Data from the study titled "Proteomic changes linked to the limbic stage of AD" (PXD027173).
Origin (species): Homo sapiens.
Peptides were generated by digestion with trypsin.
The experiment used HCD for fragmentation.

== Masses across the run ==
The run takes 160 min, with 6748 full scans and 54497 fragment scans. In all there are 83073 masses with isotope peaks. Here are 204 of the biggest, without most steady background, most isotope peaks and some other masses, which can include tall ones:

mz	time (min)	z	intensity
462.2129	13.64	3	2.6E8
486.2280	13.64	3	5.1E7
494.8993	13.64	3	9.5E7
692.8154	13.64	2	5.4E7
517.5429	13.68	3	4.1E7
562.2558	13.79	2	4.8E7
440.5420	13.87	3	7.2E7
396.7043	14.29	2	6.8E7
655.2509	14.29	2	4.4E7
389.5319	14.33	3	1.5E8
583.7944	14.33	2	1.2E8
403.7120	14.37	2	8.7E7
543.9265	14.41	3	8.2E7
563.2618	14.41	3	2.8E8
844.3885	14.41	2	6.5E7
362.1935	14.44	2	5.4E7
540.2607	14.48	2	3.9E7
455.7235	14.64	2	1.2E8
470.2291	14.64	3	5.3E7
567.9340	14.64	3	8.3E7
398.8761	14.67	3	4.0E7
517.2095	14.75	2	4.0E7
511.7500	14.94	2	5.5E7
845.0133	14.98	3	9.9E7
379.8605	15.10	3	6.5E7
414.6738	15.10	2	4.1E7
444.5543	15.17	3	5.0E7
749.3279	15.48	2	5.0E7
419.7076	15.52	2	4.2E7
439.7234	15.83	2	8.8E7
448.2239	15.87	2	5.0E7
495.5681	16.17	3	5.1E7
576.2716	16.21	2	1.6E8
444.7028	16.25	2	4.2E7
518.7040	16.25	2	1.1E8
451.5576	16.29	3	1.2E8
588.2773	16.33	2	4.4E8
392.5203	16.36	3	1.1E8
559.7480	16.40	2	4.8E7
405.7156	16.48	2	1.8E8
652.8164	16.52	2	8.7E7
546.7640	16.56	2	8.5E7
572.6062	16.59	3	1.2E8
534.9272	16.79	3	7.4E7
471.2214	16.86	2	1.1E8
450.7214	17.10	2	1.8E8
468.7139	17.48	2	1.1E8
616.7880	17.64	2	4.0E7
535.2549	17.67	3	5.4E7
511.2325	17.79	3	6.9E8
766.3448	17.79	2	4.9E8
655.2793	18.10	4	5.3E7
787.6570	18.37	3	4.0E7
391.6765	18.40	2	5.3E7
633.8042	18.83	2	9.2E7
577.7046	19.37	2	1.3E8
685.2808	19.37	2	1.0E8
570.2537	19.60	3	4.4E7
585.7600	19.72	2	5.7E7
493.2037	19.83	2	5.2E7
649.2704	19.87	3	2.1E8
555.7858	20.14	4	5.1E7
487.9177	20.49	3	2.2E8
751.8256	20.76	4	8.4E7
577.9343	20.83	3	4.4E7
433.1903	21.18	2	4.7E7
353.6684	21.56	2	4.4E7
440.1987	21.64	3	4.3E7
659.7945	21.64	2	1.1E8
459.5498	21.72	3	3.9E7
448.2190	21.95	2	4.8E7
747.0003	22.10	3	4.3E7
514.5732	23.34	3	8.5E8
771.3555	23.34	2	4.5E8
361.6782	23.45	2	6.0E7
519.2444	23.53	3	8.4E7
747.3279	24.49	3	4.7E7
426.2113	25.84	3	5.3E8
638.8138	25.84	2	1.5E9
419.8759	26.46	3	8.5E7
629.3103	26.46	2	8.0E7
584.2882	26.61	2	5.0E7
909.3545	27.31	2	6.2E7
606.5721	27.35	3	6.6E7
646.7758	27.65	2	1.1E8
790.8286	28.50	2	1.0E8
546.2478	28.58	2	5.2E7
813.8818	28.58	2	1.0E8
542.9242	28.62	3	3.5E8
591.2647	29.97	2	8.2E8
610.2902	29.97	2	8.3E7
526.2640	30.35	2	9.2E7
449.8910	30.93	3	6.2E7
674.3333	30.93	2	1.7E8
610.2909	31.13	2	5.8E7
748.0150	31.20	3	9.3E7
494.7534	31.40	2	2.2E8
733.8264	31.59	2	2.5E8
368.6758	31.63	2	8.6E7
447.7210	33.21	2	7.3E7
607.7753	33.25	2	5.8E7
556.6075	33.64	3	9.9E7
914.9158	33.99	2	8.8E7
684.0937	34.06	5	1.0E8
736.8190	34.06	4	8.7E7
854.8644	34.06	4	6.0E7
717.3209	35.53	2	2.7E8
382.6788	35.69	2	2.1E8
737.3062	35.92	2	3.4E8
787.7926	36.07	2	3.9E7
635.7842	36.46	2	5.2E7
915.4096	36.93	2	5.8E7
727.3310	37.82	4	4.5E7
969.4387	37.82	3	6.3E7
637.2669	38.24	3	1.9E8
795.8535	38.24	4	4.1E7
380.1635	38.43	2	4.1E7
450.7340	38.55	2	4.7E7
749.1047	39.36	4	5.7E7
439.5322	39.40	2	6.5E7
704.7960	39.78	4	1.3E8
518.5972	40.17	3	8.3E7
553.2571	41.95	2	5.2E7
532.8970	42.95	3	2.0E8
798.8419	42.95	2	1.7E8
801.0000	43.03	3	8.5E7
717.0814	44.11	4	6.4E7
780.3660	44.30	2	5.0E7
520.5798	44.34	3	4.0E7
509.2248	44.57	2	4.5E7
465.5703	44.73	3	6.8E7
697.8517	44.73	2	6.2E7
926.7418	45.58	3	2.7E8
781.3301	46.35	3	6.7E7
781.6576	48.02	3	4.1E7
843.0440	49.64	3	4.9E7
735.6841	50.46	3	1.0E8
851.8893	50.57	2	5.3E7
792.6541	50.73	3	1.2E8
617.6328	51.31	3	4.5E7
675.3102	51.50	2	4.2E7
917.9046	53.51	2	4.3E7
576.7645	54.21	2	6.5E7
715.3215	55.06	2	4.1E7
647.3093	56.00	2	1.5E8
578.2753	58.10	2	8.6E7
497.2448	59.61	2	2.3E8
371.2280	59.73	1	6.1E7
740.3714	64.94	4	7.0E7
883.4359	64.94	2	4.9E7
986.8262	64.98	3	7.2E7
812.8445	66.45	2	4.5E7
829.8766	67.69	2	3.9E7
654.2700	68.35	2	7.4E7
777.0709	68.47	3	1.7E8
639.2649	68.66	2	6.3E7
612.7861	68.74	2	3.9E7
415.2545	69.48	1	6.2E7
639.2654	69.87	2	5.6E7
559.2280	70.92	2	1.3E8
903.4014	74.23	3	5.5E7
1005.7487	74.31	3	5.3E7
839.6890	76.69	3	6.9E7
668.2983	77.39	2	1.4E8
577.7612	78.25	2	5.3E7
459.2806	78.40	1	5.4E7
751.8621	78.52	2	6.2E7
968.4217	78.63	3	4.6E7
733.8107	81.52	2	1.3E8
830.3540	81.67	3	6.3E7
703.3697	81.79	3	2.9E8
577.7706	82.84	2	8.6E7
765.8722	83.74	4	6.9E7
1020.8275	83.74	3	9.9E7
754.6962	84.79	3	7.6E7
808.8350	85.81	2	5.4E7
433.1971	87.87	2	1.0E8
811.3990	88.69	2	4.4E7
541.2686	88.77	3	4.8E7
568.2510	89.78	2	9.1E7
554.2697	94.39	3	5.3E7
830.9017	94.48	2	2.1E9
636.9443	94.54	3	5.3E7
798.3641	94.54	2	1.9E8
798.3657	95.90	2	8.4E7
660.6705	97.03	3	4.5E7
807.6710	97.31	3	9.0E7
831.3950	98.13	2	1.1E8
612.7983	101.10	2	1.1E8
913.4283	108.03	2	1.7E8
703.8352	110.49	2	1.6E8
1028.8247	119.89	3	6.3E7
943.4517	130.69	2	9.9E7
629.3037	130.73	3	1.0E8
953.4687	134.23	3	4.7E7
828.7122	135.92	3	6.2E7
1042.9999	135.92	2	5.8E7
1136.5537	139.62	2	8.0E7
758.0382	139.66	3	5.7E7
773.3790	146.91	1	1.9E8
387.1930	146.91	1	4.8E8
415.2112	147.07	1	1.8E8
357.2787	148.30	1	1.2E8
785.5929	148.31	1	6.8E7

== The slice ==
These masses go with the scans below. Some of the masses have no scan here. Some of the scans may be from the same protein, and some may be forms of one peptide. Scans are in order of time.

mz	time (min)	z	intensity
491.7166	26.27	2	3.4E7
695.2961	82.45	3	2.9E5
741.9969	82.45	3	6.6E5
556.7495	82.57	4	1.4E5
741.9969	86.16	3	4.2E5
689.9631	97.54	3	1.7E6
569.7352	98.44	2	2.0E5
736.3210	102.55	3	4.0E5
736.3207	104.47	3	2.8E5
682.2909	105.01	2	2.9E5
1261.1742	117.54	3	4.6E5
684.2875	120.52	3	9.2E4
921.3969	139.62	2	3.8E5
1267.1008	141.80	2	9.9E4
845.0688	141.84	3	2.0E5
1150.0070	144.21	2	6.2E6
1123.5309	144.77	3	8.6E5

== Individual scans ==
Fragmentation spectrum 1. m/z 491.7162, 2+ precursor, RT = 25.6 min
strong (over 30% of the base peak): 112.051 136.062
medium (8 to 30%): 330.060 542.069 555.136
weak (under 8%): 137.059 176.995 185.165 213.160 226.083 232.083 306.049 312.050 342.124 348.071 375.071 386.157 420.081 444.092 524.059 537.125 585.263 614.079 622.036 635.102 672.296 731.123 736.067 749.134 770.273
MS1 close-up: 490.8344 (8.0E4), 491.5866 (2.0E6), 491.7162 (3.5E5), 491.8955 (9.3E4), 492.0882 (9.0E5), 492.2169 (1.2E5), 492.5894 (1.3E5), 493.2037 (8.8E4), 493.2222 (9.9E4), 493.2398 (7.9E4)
Fragment ions: 185.165 a_2, 213.160 b_2, 585.263 y_5-H2O, 672.296 y_6-H3PO4, 770.273 y_6
First choice: VIS[+79.9663]PSEDR, 0.45 / VISPS[+79.9663]EDR, 0.10
Protein: Protein kinase C alpha type (PRKCA, P17252), if the peptide is right

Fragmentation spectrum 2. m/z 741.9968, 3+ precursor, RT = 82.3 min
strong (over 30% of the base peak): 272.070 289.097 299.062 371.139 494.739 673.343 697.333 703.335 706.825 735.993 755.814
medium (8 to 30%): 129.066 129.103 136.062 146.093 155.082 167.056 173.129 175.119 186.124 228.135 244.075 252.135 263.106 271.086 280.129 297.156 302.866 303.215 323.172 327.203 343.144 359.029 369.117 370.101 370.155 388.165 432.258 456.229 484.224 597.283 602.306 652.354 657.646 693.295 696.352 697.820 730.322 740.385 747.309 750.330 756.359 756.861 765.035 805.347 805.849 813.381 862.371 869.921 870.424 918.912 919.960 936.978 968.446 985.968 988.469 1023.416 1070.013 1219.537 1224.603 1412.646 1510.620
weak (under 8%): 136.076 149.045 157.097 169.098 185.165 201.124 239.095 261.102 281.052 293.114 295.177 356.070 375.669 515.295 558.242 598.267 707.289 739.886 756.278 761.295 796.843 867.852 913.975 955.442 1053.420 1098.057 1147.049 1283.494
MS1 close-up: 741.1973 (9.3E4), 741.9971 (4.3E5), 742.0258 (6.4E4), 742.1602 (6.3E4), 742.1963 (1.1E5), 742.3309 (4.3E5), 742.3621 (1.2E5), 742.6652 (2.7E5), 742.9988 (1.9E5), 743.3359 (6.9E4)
Fragment ions: 173.129 internal SL-CO, 175.119 y_1, 201.124 internal SL, 228.135 internal IN, 261.102 a_2, 271.086 b_2-H2O, 272.070 b_2-NH3, 289.097 b_2, 303.215 y_2, 327.203 internal VIN, 370.155 b_3-H2O, 371.139 b_3-NH3, 375.669 y_5++, 388.165 b_3, 432.258 y_3, 484.224 b_4-NH3, 515.295 y_4-H3PO4, 558.242 y_9-H3PO4++, 597.283 b_5-H2O, 598.267 b_5-NH3, 652.354 y_5-H3PO4, 696.352 b_6-H2O, 697.333 b_6-NH3, 706.825 y_12-H3PO4++, 707.289 y_11++, 735.993 p-H2O+++, 750.330 y_5, 755.814 y_12++, 756.359 y_13-H3PO4++, 756.861 y_13-H3PO4++ iso1, 805.347 y_13++, 805.849 y_13++ iso1, 813.381 y_14-H3PO4++, 862.371 y_14++, 869.921 y_15-H3PO4++, 870.424 y_15-H3PO4++ iso1, 918.912 y_15++, 955.442 y_8-H3PO4, 968.446 y_16++, 1053.420 y_8, 1412.646 y_12-H3PO4, 1510.620 y_12
First choice: QC[+57.0215]VINVPSLC[+57.0215]GMDHT[+79.9663]EKR, 0.99
Protein: Protein kinase C alpha type (PRKCA, P17252)

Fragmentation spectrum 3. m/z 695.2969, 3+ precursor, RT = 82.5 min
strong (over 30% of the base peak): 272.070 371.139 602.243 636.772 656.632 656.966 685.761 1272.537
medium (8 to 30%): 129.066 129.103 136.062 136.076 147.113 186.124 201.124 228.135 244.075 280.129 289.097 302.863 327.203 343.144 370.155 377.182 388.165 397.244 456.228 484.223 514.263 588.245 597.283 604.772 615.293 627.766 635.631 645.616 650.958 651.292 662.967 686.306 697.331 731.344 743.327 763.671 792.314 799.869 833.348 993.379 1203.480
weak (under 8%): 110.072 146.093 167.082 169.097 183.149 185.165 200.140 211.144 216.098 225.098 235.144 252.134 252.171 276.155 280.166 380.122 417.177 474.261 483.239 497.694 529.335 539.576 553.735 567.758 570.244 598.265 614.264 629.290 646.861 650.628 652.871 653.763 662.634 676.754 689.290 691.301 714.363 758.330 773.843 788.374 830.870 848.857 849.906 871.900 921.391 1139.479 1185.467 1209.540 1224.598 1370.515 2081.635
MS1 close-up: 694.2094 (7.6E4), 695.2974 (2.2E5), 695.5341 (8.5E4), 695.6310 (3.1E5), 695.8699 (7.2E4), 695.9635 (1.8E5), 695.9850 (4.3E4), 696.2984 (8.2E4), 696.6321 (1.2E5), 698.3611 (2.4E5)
Against scan 2, the neutral mass is about 140.10 Da lighter. The peaks in common include scan 2's b_2 and b_3. Moved by the same mass, divided by the ion's charge: scan 2's y_12 to 1370.515 (y_11 here), y_12++ to 685.761 (y_11++ here), y_14++ to 792.314 (y_13++ here), y_15++ to 848.857 (y_14++ here).
Fragment ions: 110.072 H immonium, 129.103 y_1-H2O, 147.113 y_1, 200.140 internal IN-CO, 228.135 internal IN, 272.070 b_2-NH3, 276.155 y_2, 289.097 b_2, 327.203 internal VIN, 370.155 b_3-H2O, 371.139 b_3-NH3, 388.165 b_3, 417.177 y_7++, 483.239 b_4-H2O, 484.223 b_4-NH3, 514.263 y_4, 553.735 y_9++, 588.245 y_10-H3PO4++, 597.283 b_5-H2O, 598.265 b_5-NH3, 615.293 b_5, 629.290 y_5, 636.772 y_11-H3PO4++, 653.763 y_11-CH4SO++, 662.634 p-H3PO4+++, 662.967 p-H3PO4+++ iso1, 676.754 y_11-H2O++, 685.761 y_11++, 686.306 y_12-H3PO4++, 689.290 p-H2O+++, 697.331 b_6-NH3, 714.363 b_6, 743.327 y_13-H3PO4++, 792.314 y_13++, 799.869 y_14-H3PO4++, 833.348 y_7, 848.857 y_14++, 993.379 y_8, 1272.537 y_11-H3PO4, 1370.515 y_11
First choice: QC[+57.0215]VINVPS[+79.9663]LC[+57.0215]GM[+15.9949]DHTEK, 0.99
Protein: Protein kinase C alpha type (PRKCA, P17252)

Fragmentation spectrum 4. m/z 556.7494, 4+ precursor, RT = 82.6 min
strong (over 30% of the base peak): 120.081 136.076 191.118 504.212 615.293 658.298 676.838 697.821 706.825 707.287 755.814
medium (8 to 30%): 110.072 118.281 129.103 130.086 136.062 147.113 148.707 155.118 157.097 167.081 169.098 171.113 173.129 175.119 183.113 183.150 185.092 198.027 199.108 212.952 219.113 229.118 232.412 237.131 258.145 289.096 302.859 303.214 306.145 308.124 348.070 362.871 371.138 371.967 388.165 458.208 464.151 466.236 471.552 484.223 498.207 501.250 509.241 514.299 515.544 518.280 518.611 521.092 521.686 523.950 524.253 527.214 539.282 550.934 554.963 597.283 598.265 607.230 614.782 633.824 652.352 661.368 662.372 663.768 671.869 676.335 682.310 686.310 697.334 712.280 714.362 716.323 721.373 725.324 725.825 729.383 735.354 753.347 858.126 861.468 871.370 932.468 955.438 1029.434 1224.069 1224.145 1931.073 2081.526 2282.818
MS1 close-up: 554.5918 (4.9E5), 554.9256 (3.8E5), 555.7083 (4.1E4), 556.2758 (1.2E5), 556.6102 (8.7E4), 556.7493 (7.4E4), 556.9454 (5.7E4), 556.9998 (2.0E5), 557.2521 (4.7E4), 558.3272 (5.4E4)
The same neutral mass as scan 2, in a different charge state and at about the same time. The peaks in common include scan 2's b_2, b_3, y_1, y_2, y_11++ and y_12++.
Fragment ions: 110.072 H immonium, 175.119 y_1, 289.096 b_2, 303.214 y_2, 371.138 b_3-NH3, 388.165 b_3, 458.208 internal PSLC[+57.0215], 484.223 b_4-NH3, 501.250 b_4, 504.212 y_12+++, 527.214 y_8++, 597.283 b_5-H2O, 598.265 b_5-NH3, 607.230 y_9++, 614.782 y_10-H3PO4++, 615.293 b_5, 652.352 y_5-H3PO4, 658.298 y_11-H3PO4++, 663.768 y_10++, 697.334 b_6-NH3, 706.825 y_12-H3PO4++, 707.287 y_11++, 714.362 b_6, 755.814 y_12++, 955.438 y_8-H3PO4
First choice: QC[+57.0215]VINVPSLC[+57.0215]GMDHT[+79.9663]EKR, 0.99
Protein: Protein kinase C alpha type (PRKCA, P17252)

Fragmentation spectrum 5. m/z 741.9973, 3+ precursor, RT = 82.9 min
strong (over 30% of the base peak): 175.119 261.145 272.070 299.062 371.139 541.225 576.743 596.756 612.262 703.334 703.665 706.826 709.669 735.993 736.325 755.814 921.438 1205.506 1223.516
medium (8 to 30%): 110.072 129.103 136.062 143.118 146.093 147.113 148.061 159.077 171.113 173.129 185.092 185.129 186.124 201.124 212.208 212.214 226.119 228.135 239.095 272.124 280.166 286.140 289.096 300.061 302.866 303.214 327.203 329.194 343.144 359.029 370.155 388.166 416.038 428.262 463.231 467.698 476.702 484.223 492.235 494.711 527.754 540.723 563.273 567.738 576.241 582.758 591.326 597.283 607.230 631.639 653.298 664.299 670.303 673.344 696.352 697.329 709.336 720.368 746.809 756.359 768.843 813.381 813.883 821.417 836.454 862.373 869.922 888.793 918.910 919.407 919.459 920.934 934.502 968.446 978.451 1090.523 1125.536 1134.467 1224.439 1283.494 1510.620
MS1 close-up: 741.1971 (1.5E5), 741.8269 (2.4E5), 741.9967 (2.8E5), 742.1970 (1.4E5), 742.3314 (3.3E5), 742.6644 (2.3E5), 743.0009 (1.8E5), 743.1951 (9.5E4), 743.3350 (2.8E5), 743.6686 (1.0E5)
The same precursor as scan 2. Shared peaks include scan 2's b_3, y_1, y_2, y_12, y_12++, y_14++, y_15++ and y_16++.
Fragment ions: 110.072 H immonium, 175.119 y_1, 272.070 b_2-NH3, 289.096 b_2, 303.214 y_2, 327.203 internal VIN, 370.155 b_3-H2O, 371.139 b_3-NH3, 388.166 b_3, 484.223 b_4-NH3, 597.283 b_5-H2O, 607.230 y_9++, 696.352 b_6-H2O, 697.329 b_6-NH3, 706.826 y_12-H3PO4++, 709.336 p-H3PO4+++, 709.669 p-H3PO4+++ iso1, 735.993 p-H2O+++, 736.325 p-NH3+++, 746.809 y_12-H2O++, 755.814 y_12++, 756.359 y_13-H3PO4++, 813.381 y_14-H3PO4++, 813.883 y_14-H3PO4++ iso1, 862.373 y_14++, 869.922 y_15-H3PO4++, 918.910 y_15++, 919.407 y_15++ iso1, 919.459 y_16-H3PO4++, 968.446 y_16++, 1510.620 y_12
First choice: QC[+57.0215]VINVPSLC[+57.0215]GMDHT[+79.9663]EKR, 0.85
Protein: Protein kinase C alpha type (PRKCA, P17252)

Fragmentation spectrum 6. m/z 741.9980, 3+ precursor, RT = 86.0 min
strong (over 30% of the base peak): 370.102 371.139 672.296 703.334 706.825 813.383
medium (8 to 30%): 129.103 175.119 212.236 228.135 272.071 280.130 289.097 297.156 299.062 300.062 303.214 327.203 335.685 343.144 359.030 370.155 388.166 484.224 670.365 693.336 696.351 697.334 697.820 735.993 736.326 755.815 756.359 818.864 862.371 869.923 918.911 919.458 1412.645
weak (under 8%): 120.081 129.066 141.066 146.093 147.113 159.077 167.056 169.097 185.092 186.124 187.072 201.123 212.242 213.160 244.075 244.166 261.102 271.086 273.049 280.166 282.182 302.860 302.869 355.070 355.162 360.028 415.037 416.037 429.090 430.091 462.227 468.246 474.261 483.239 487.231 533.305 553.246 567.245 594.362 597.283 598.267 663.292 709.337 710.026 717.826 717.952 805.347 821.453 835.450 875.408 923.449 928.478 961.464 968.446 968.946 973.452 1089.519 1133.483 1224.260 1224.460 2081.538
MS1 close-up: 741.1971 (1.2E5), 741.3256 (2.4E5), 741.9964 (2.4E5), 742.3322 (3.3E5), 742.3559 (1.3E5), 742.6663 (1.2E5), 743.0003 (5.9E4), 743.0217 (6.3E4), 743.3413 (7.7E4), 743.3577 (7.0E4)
The same precursor as scan 5, but 3 min later. A modification may sit on another residue here, which would move the fragments between the two sites. Recurring here: scan 5's b_2, b_3, y_1, y_2, y_12++, y_14++, y_15++ and y_16++.
Fragment ions: 175.119 y_1, 213.160 internal VI, 228.135 internal IN, 261.102 a_2, 271.086 b_2-H2O, 272.071 b_2-NH3, 289.097 b_2, 303.214 y_2, 327.203 internal VIN, 335.685 y_5++, 370.155 b_3-H2O, 371.139 b_3-NH3, 388.166 b_3, 483.239 b_4-H2O, 484.224 b_4-NH3, 487.231 y_8++, 533.305 y_4, 567.245 y_9++, 597.283 b_5-H2O, 598.267 b_5-NH3, 670.365 y_5, 696.351 b_6-H2O, 697.334 b_6-NH3, 706.825 y_12-H3PO4++, 709.337 p-H3PO4+++, 735.993 p-H2O+++, 736.326 p-NH3+++, 755.815 y_12++, 756.359 y_13-H3PO4++, 805.347 y_13++, 813.383 y_14-H3PO4++, 862.371 y_14++, 869.923 y_15-H3PO4++, 918.911 y_15++, 919.458 y_16-H3PO4++, 968.446 y_16++, 968.946 y_16++ iso1, 973.452 y_8, 1133.483 y_9, 1412.645 y_12-H3PO4
First choice: QC[+57.0215]VINVPS[+79.9663]LC[+57.0215]GMDHTEKR, 0.99
Protein: Protein kinase C alpha type (PRKCA, P17252)

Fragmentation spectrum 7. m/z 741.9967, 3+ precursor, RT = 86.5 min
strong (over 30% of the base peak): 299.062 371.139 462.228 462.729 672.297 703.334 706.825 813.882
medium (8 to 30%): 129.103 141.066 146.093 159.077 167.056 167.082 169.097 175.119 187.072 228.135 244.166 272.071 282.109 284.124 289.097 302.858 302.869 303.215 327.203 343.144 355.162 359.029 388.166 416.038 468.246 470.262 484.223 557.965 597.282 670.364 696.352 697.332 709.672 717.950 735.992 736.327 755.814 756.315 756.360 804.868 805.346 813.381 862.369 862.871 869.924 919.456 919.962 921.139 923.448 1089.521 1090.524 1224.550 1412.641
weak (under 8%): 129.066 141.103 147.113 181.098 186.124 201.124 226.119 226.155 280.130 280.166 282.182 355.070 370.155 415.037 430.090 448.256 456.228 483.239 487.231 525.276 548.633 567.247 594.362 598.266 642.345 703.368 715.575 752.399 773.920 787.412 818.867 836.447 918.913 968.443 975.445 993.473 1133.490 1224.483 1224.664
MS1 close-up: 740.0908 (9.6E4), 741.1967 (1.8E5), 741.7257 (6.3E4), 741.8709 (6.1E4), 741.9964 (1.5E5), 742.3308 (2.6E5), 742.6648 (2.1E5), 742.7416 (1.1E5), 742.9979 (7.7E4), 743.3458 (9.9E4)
Same neutral mass as scan 4, in a different charge state, but 4 min later. A modification may sit on another residue here, which would move the fragments between the two sites. The peaks in common include scan 4's b_2, b_3, y_1, y_2 and y_12++.
Fragment ions: 175.119 y_1, 272.071 b_2-NH3, 289.097 b_2, 303.215 y_2, 327.203 internal VIN, 370.155 b_3-H2O, 371.139 b_3-NH3, 388.166 b_3, 483.239 b_4-H2O, 484.223 b_4-NH3, 487.231 y_8++, 567.247 y_9++, 597.282 b_5-H2O, 598.266 b_5-NH3, 670.364 y_5, 696.352 b_6-H2O, 697.332 b_6-NH3, 706.825 y_12-H3PO4++, 735.992 p-H2O+++, 736.327 p-NH3+++, 755.814 y_12++, 756.315 y_12++ iso1, 756.360 y_13-H3PO4++, 805.346 y_13++, 813.381 y_14-H3PO4++, 813.882 y_14-H3PO4++ iso1, 862.369 y_14++, 862.871 y_14++ iso1, 869.924 y_15-H3PO4++, 918.913 y_15++, 919.456 y_16-H3PO4++, 968.443 y_16++, 1133.490 y_9, 1412.641 y_12-H3PO4
First choice: QC[+57.0215]VINVPS[+79.9663]LC[+57.0215]GMDHTEKR, 0.99
Protein: Protein kinase C alpha type (PRKCA, P17252)

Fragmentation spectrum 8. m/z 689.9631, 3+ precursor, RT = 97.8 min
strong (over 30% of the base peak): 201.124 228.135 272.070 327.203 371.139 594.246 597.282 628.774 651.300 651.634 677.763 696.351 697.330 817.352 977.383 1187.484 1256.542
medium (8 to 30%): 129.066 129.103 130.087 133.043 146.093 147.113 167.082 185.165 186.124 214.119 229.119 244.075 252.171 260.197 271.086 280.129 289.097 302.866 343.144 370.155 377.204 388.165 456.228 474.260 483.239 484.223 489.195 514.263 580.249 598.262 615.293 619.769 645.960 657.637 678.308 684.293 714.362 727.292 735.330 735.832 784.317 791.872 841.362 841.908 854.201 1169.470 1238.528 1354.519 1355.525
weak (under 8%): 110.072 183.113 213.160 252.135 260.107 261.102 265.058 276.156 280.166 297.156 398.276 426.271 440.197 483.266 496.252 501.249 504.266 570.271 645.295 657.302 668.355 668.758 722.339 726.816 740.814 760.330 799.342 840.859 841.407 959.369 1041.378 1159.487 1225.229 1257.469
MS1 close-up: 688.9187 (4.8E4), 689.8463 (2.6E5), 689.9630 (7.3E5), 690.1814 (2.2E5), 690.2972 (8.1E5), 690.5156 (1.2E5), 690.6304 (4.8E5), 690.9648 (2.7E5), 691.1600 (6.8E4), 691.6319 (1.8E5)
Compared with scan 3, the neutral mass is about 16.00 Da lighter. Shared peaks include that scan's b_2, b_3, b_5, b_6, y_1, y_2 and y_4. Shifted by that mass, divided by the ion's charge: scan 3's y_7 to 817.352, y_8 to 977.383, y_11 to 1354.519, y_11++ to 677.763, y_13++ to 784.317.
Fragment ions: 110.072 H immonium, 129.103 y_1-H2O, 130.087 y_1-NH3, 133.043 C(cam) immonium, 147.113 y_1, 185.165 internal VI-CO, 186.124 internal NV-CO, 213.160 internal VI, 214.119 internal NV, 228.135 internal IN, 260.107 internal C[+57.0215]V, 261.102 a_2, 265.058 internal PS[+79.9663], 271.086 b_2-H2O, 272.070 b_2-NH3, 276.156 y_2, 289.097 b_2, 327.203 internal VIN, 370.155 b_3-H2O, 371.139 b_3-NH3, 377.204 y_3, 388.165 b_3, 426.271 internal VINV, 483.239 b_4-H2O, 484.223 b_4-NH3, 489.195 y_8++, 496.252 y_4-H2O, 501.249 b_4, 514.263 y_4, 580.249 y_10-H3PO4++, 597.282 b_5-H2O, 598.262 b_5-NH3, 615.293 b_5, 628.774 y_11-H3PO4++, 657.302 p-H3PO4+++, 657.637 p-H3PO4+++ iso1, 668.758 y_11-H2O++, 677.763 y_11++, 678.308 y_12-H3PO4++, 684.293 p-NH3+++, 696.351 b_6-H2O, 697.330 b_6-NH3, 714.362 b_6, 727.292 y_12++, 735.330 y_13-H3PO4++, 735.832 y_13-H3PO4++ iso1, 760.330 y_6, 784.317 y_13++, 791.872 y_14-H3PO4++, 799.342 y_7-H2O, 817.352 y_7, 840.859 y_14++, 841.362 y_14++ iso1, 841.407 y_15-H3PO4++, 841.908 y_15-H3PO4++ iso1, 959.369 y_8-H2O, 977.383 y_8, 1159.487 y_10-H3PO4, 1256.542 y_11-H3PO4, 1257.469 y_10, 1354.519 y_11, 1355.525 y_11 iso1
First choice: QC[+57.0215]VINVPS[+79.9663]LC[+57.0215]GMDHTEK, 0.99
Protein: Protein kinase C alpha type (PRKCA, P17252)

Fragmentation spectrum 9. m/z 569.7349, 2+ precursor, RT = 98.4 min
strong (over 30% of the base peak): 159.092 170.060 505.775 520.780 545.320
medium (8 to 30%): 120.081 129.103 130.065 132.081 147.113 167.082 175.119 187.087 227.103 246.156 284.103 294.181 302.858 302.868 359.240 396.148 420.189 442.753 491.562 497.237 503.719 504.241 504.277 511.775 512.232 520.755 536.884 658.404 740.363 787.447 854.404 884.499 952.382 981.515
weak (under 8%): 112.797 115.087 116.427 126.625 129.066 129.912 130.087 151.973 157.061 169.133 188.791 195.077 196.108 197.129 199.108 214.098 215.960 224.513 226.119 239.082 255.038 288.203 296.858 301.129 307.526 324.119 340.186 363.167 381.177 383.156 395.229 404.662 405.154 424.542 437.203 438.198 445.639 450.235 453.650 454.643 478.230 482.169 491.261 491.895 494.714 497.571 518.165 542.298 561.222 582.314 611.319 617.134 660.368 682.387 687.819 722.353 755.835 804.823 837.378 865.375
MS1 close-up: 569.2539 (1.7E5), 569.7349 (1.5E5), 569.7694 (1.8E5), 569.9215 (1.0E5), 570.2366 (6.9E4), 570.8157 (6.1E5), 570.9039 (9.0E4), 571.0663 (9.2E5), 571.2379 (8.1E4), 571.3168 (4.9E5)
Fragment ions: 120.081 F immonium, 129.103 y_1-H2O, 130.087 y_1-NH3, 147.113 y_1, 159.092 W immonium, 284.103 b_2-NH3, 294.181 y_2, 301.129 b_2, 395.229 y_3, 542.298 y_4, 561.222 p-NH3++, 611.319 y_5-H3PO4, 740.363 y_6-H3PO4, 854.404 y_7-H3PO4, 952.382 y_7
First choice: WNES[+79.9663]FTFK, 0.99
Protein: Protein kinase C alpha type (PRKCA, P17252)

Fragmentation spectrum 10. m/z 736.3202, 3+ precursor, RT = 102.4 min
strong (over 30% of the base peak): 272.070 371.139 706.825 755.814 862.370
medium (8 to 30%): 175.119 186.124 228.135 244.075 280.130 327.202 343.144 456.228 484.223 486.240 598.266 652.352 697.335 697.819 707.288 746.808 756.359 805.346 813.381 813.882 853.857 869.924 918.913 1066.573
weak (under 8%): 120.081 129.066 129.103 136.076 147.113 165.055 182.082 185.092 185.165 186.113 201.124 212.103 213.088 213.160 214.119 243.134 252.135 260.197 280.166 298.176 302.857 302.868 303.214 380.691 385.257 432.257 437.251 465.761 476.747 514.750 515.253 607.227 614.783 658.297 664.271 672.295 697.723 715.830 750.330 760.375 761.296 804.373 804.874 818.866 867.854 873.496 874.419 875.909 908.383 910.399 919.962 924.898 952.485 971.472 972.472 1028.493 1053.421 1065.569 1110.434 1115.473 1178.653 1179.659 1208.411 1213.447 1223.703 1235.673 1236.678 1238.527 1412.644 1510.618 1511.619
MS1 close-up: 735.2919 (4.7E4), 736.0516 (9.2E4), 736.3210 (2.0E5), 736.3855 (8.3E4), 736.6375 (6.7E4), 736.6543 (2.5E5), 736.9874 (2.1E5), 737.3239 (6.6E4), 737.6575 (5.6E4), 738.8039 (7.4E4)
Compared with scan 7, this peptide measures about 17.03 Da lighter. Recurring here: scan 7's y_1, y_2, y_12++, y_13++, y_14++ and y_15++. Shifted by that mass: scan 7's b_2 to 272.070, b_3 to 371.139.
Fragment ions: 175.119 y_1, 185.092 internal PS, 185.165 internal VI-CO, 186.124 internal NV-CO, 201.124 internal SL, 213.160 internal VI, 214.119 internal NV, 228.135 internal IN, 244.075 a_2, 272.070 b_2, 280.166 internal PSL-H2O, 298.176 internal PSL, 303.214 y_2, 327.202 internal VIN, 343.144 a_3, 371.139 b_3, 432.257 y_3, 456.228 a_4, 484.223 b_4, 598.266 b_5, 607.227 y_9++, 614.783 y_10-H3PO4++, 652.352 y_5-H3PO4, 658.297 y_11-H3PO4++, 697.335 b_6, 706.825 y_12-H3PO4++, 707.288 y_11++, 746.808 y_12-H2O++, 750.330 y_5, 755.814 y_12++, 756.359 y_13-H3PO4++, 805.346 y_13++, 813.381 y_14-H3PO4++, 813.882 y_14-H3PO4++ iso1, 853.857 y_14-NH3++, 862.370 y_14++, 869.924 y_15-H3PO4++, 910.399 y_15-NH3++, 918.913 y_15++, 1053.421 y_8, 1115.473 y_9-H3PO4, 1213.447 y_9, 1412.644 y_12-H3PO4, 1510.618 y_12, 1511.619 y_12 iso1
First choice: [-17.0265]-QC[+57.0215]VINVPSLC[+57.0215]GMDHT[+79.9663]EKR, 0.99
Protein: Protein kinase C alpha type (PRKCA, P17252)

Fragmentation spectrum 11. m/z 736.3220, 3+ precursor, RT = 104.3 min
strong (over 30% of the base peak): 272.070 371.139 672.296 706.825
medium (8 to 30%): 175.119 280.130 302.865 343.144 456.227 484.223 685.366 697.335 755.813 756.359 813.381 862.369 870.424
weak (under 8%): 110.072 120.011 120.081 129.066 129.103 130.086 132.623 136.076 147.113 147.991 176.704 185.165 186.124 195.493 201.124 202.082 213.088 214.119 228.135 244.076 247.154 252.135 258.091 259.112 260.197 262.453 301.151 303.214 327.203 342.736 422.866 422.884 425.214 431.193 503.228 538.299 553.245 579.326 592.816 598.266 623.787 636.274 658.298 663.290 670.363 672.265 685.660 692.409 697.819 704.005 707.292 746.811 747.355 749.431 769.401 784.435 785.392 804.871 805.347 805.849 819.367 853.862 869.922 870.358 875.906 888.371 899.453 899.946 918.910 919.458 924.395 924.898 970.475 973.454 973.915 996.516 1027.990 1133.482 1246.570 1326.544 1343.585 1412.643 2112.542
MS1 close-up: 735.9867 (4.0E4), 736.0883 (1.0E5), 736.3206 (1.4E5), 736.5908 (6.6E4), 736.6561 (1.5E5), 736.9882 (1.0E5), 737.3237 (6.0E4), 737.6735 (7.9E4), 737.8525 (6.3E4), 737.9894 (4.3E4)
Same precursor as scan 10, but 2 min later. A modification may sit on another residue here, which would move the fragments between the two sites. The peaks in common include scan 10's b_6, y_1, y_2, y_11++, y_12++, y_13++, y_14++ and y_15++.
Fragment ions: 110.072 H immonium, 175.119 y_1, 186.124 internal NV-CO, 214.119 internal NV, 228.135 internal IN, 244.076 a_2, 272.070 b_2, 303.214 y_2, 327.203 internal VIN, 343.144 a_3, 371.139 b_3, 456.227 a_4, 484.223 b_4, 598.266 b_5, 623.787 y_10++, 658.298 y_11-H3PO4++, 670.363 y_5, 697.335 b_6, 706.825 y_12-H3PO4++, 707.292 y_11++, 746.811 y_12-H2O++, 755.813 y_12++, 756.359 y_13-H3PO4++, 785.392 y_6, 805.347 y_13++, 805.849 y_13++ iso1, 813.381 y_14-H3PO4++, 853.862 y_14-NH3++, 862.369 y_14++, 869.922 y_15-H3PO4++, 870.424 y_15-H3PO4++ iso1, 918.910 y_15++, 919.458 y_16-H3PO4++, 973.454 y_8, 1133.482 y_9, 1246.570 y_10, 1412.643 y_12-H3PO4
First choice: [-17.0265]-QC[+57.0215]VINVPS[+79.9663]LC[+57.0215]GMDHTEKR, 0.99
Protein: Protein kinase C alpha type (PRKCA, P17252)

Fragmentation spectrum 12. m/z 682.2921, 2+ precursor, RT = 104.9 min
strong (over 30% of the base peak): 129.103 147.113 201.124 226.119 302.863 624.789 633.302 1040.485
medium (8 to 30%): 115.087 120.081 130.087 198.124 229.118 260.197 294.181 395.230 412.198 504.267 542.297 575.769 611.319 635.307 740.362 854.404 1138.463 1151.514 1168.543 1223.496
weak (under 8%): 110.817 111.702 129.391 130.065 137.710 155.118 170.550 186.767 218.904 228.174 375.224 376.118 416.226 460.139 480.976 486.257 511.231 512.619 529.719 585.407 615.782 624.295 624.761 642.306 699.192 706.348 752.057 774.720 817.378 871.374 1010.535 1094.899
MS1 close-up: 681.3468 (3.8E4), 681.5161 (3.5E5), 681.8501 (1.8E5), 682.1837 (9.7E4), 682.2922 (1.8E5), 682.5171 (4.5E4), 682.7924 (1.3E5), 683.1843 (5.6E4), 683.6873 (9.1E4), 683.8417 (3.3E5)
Against scan 9, this peptide measures about 225.11 Da heavier. Shared peaks include that scan's y_1, y_2, y_3 and y_4.
Fragment ions: 120.081 F immonium, 129.103 y_1-H2O, 130.087 y_1-NH3, 147.113 y_1, 198.124 a_2, 226.119 b_2, 294.181 y_2, 395.230 y_3, 412.198 b_3, 542.297 y_4, 611.319 y_5-H3PO4, 624.761 y_9-H2O++, 633.302 p-H3PO4++, 740.362 y_6-H3PO4, 854.404 y_7-H3PO4, 871.374 b_7-H3PO4, 1040.485 y_8-H3PO4, 1138.463 y_8, 1168.543 y_9-H3PO4
First choice: PQWNES[+79.9663]FTFK, 0.99
Protein: Protein kinase C alpha type (PRKCA, P17252)

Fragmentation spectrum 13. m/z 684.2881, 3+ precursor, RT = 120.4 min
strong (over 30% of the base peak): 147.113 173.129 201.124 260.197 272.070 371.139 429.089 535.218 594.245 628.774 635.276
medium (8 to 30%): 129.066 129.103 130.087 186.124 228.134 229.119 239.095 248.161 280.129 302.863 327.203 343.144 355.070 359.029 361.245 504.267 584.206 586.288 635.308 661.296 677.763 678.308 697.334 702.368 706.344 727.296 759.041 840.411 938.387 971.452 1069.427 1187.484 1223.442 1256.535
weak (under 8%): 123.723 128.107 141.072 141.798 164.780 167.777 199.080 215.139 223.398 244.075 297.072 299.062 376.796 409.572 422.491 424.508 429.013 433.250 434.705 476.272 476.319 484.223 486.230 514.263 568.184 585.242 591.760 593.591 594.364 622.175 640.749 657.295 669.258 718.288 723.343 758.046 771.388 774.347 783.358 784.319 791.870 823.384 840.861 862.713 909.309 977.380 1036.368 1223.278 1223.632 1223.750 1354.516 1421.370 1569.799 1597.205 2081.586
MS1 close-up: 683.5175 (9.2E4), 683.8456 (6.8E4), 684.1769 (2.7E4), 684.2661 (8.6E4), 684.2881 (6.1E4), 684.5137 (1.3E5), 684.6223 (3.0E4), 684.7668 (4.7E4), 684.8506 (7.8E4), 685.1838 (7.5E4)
Against scan 8, the neutral mass is about 17.03 Da lighter. Recurring here: that scan's y_1, y_4, y_8, y_11, y_11++, y_12++, y_13++ and y_14++. Shifted by that mass: scan 8's b_2 to 272.070, b_3 to 371.139, b_4 to 484.223, b_6 to 697.334.
Fragment ions: 129.103 y_1-H2O, 130.087 y_1-NH3, 147.113 y_1, 244.075 a_2, 272.070 b_2, 327.203 internal VIN, 343.144 a_3, 371.139 b_3, 484.223 b_4, 514.263 y_4, 628.774 y_11-H3PO4++, 677.763 y_11++, 678.308 y_12-H3PO4++, 697.334 b_6, 718.288 y_12-H2O++, 727.296 y_12++, 784.319 y_13++, 791.870 y_14-H3PO4++, 840.861 y_14++, 977.380 y_8, 1256.535 y_11-H3PO4, 1354.516 y_11
First choice: [-17.0265]-QC[+57.0215]VINVPS[+79.9663]LC[+57.0215]GMDHTEK, 0.99
Protein: Protein kinase C alpha type (PRKCA, P17252)

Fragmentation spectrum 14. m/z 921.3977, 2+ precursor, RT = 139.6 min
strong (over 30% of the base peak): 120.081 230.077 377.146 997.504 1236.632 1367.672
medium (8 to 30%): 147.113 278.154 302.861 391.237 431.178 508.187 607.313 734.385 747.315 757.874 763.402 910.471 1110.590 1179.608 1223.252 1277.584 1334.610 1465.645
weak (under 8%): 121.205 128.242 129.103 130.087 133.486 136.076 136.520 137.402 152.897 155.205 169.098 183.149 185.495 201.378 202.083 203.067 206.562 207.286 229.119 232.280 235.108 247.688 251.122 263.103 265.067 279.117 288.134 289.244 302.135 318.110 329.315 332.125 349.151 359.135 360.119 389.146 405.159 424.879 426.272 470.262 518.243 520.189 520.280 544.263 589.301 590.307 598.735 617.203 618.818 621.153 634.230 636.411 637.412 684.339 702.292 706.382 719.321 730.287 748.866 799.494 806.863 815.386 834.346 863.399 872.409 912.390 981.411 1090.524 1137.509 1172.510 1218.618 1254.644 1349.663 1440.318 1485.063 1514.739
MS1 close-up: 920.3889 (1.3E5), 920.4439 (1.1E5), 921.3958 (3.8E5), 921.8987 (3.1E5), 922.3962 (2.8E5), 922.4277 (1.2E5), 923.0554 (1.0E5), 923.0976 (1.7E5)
Fragment ions: 120.081 F immonium, 129.103 y_1-H2O, 130.087 y_1-NH3, 147.113 y_1, 202.083 a_2, 230.077 b_2, 235.108 internal SF, 251.122 internal FM-CO, 263.103 internal DF, 278.154 y_2, 279.117 internal FM, 349.151 a_3, 359.135 b_3-H2O, 360.119 b_3-NH3, 377.146 b_3, 391.237 y_3, 508.187 b_4, 520.280 y_4, 589.301 y_5-H2O, 590.307 y_11-H3PO4++, 607.313 y_5, 618.818 y_12-H3PO4++, 634.230 b_6-H3PO4, 684.339 y_13-H3PO4++, 706.382 y_6, 747.315 b_7-H3PO4, 757.874 y_14-H3PO4++, 763.402 y_7, 806.863 y_14++, 815.386 y_15-H3PO4++, 834.346 b_8-H3PO4, 872.409 p-H3PO4++, 910.471 y_8, 912.390 p-H2O++, 981.411 b_9-H3PO4, 997.504 y_9, 1110.590 y_10, 1137.509 b_11-H3PO4, 1179.608 y_11-H3PO4, 1236.632 y_12-H3PO4, 1277.584 y_11, 1334.610 y_12, 1367.672 y_13-H3PO4, 1465.645 y_13, 1514.739 y_14-H3PO4
First choice: NDFMGS[+79.9663]LSFGVSELMK, 0.99
Protein: Protein kinase C alpha type (PRKCA, P17252)

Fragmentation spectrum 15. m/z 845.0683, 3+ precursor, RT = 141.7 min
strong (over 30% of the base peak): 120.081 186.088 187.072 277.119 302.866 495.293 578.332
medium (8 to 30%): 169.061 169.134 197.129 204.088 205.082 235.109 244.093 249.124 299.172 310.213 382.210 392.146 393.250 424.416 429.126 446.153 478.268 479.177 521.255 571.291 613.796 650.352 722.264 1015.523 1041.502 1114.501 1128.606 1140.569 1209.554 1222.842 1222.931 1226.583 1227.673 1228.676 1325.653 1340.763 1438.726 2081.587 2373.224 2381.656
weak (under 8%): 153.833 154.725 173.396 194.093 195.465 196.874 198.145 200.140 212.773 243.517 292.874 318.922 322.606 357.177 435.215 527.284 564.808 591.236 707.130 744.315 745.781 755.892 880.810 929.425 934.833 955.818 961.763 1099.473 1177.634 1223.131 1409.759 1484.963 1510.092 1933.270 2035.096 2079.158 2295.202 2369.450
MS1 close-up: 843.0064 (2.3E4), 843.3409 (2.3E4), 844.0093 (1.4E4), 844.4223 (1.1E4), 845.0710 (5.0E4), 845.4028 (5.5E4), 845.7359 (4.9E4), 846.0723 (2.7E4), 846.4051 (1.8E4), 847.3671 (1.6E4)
Fragment ions: 120.081 F immonium, 169.061 b_2-NH3, 169.134 internal PV-CO, 186.088 b_2, 187.072 y_2-H2O, 197.129 internal PV, 205.082 y_2, 244.093 internal DQ, 249.124 internal FE-CO, 277.119 internal FE, 299.172 internal IAN, 310.213 internal PVL, 357.177 internal DQL, 382.210 b_4, 392.146 internal DFE, 446.153 internal DQSD, 478.268 b_5-NH3, 479.177 internal SDFE, 495.293 b_5, 578.332 b_6-H3PO4, 650.352 internal PPDQLV, 1015.523 b_10-H3PO4, 1128.606 b_11-H3PO4, 1209.554 b_11-NH3, 1226.583 b_11, 1227.673 b_12-H3PO4, 1228.676 b_12-H3PO4 iso1, 1325.653 b_12, 1340.763 b_13-H3PO4, 1438.726 b_13
First choice: GQPVLT[+79.9663]PPDQLVIANIDQSDFEG, 0.90
Protein: Protein kinase C alpha type (PRKCA, P17252)

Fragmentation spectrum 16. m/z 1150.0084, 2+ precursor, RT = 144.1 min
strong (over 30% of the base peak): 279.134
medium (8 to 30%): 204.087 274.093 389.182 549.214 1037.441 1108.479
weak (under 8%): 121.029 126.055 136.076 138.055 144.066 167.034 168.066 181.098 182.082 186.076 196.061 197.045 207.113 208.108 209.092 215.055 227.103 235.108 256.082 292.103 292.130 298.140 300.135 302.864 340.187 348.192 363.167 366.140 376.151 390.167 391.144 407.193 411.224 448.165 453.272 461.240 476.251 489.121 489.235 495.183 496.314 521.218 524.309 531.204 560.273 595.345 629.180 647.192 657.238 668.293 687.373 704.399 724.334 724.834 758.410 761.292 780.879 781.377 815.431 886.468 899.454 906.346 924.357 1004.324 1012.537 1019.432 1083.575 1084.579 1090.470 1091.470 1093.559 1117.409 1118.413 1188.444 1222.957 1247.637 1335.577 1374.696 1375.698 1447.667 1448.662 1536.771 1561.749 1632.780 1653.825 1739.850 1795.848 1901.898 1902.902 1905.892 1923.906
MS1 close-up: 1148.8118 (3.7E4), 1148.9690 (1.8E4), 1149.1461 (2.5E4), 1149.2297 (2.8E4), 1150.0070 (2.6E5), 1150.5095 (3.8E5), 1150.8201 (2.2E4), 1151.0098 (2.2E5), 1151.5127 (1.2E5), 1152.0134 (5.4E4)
Fragment ions: 136.076 Y immonium, 182.082 y_1, 207.113 internal AY-CO, 209.092 internal PE-H2O, 227.103 internal PE, 235.108 internal AY, 279.134 y_2, 292.130 internal YQ, 298.140 internal APE, 340.187 internal PEI, 348.192 internal YIA, 363.167 internal AYQ, 376.151 internal PDY, 389.182 y_3-H2O, 390.167 y_3-NH3, 391.144 b_3-H3PO4, 407.193 y_3, 411.224 internal IAPE, 448.165 b_4-H3PO4, 453.272 internal PEII, 476.251 internal IAYQ, 489.121 b_3, 489.235 internal PDYI, 524.309 internal PEIIA, 549.214 b_5-H3PO4, 560.273 internal PDYIA, 629.180 b_5-H2O, 647.192 b_5, 687.373 internal PEIIAY, 761.292 b_7-H3PO4, 924.357 b_8-H3PO4, 1004.324 b_8-H2O, 1037.441 b_9-H3PO4, 1093.559 y_9, 1108.479 b_10-H3PO4, 1117.409 b_9-H2O, 1118.413 b_9-H2O iso1, 1188.444 b_10-H2O, 1447.667 b_13-H3PO4, 1448.662 b_13-H3PO4 iso1
First choice: T[+79.9663]FC[+57.0215]GTPDYIAPEIIAYQPY, 0.80 / TFC[+57.0215]GT[+79.9663]PDYIAPEIIAYQPY, 0.15
Protein: Protein kinase C alpha type (PRKCA, P17252) (or a close relative)

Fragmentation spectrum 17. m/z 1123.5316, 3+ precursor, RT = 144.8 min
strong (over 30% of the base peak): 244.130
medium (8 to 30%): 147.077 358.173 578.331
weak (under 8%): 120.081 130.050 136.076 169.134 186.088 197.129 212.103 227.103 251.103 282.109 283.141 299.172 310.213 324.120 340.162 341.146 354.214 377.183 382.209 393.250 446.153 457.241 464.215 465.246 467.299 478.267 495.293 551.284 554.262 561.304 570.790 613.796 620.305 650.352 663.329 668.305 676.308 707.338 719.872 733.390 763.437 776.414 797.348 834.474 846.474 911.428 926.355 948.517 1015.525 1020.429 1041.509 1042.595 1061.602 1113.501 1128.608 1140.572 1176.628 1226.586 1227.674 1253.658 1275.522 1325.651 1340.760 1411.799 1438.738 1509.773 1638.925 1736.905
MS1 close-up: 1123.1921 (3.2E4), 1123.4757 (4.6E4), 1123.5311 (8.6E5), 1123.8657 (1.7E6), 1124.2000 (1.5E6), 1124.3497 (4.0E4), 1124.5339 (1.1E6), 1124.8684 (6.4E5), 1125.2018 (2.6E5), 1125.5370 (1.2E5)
Compared with scan 15, this peptide measures about 835.39 Da heavier. The peaks in common include that scan's b_2, b_4, b_5, b_11, b_12 and b_13.
Fragment ions: 120.081 F immonium, 130.050 y_1-NH3, 136.076 Y immonium, 147.077 y_1, 169.134 internal PV-CO, 186.088 b_2, 197.129 internal PV, 212.103 internal NP, 227.103 y_2-NH3, 244.130 y_2, 251.103 internal SY, 283.141 b_3, 299.172 internal IAN, 310.213 internal PVL, 340.162 y_3-H2O, 341.146 y_3-NH3, 354.214 a_4, 358.173 y_3, 377.183 internal YVN, 382.209 b_4, 446.153 internal DQSD, 457.241 y_4, 464.215 internal SYVN, 467.299 a_5, 478.267 b_5-NH3, 495.293 b_5, 551.284 internal PPDQL, 578.331 b_6-H3PO4, 620.305 y_5, 650.352 internal PPDQLV, 676.308 b_6, 707.338 y_6, 911.428 y_8, 1015.525 b_10-H3PO4, 1113.501 b_10, 1128.608 b_11-H3PO4, 1226.586 b_11, 1227.674 b_12-H3PO4, 1325.651 b_12, 1340.760 b_13-H3PO4, 1411.799 b_14-H3PO4, 1438.738 b_13, 1509.773 b_14, 1638.925 b_16-H3PO4, 1736.905 b_16
First choice: GQPVLT[+79.9663]PPDQLVIANIDQSDFEGFSYVNPQ, 0.99
Protein: Protein kinase C alpha type (PRKCA, P17252)

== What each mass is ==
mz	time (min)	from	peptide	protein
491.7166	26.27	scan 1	VIS[+79.9663]PSEDR (only a guess)	PRKCA, if the peptide is right
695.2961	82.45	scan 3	QC[+57.0215]VINVPS[+79.9663]LC[+57.0215]GM[+15.9949]DHTEK	PRKCA
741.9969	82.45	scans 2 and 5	QC[+57.0215]VINVPSLC[+57.0215]GMDHT[+79.9663]EKR	PRKCA
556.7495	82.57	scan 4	QC[+57.0215]VINVPSLC[+57.0215]GMDHT[+79.9663]EKR	PRKCA
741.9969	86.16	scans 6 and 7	QC[+57.0215]VINVPS[+79.9663]LC[+57.0215]GMDHTEKR	PRKCA
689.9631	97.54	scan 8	QC[+57.0215]VINVPS[+79.9663]LC[+57.0215]GMDHTEK	PRKCA
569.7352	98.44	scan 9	WNES[+79.9663]FTFK	PRKCA
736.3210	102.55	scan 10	[-17.0265]-QC[+57.0215]VINVPSLC[+57.0215]GMDHT[+79.9663]EKR	PRKCA
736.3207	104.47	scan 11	[-17.0265]-QC[+57.0215]VINVPS[+79.9663]LC[+57.0215]GMDHTEKR	PRKCA
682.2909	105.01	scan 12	PQWNES[+79.9663]FTFK	PRKCA
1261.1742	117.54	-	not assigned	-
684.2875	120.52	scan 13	[-17.0265]-QC[+57.0215]VINVPS[+79.9663]LC[+57.0215]GMDHTEK	PRKCA
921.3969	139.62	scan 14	NDFMGS[+79.9663]LSFGVSELMK	PRKCA
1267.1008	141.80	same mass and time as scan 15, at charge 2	GQPVLT[+79.9663]PPDQLVIANIDQSDFEG	PRKCA
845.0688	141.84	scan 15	GQPVLT[+79.9663]PPDQLVIANIDQSDFEG	PRKCA
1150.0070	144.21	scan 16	T[+79.9663]FC[+57.0215]GTPDYIAPEIIAYQPY (site uncertain)	PRKCA (or a close relative)
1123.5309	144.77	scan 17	GQPVLT[+79.9663]PPDQLVIANIDQSDFEGFSYVNPQ	PRKCA

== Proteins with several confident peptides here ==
- Scans 2, 3, 4, 5, 6, 7, 8, 9, 10, 11, 12, 13, 14, 15, 16 and 17: 8 peptides of Protein kinase C alpha type (PRKCA, P17252). These scans cover residues 142-159, 221-230, 253-268, 497-515 and 633-662 of its 672 residues. 1 of the peptides could also come from a close relative. Scan 1 may belong here too.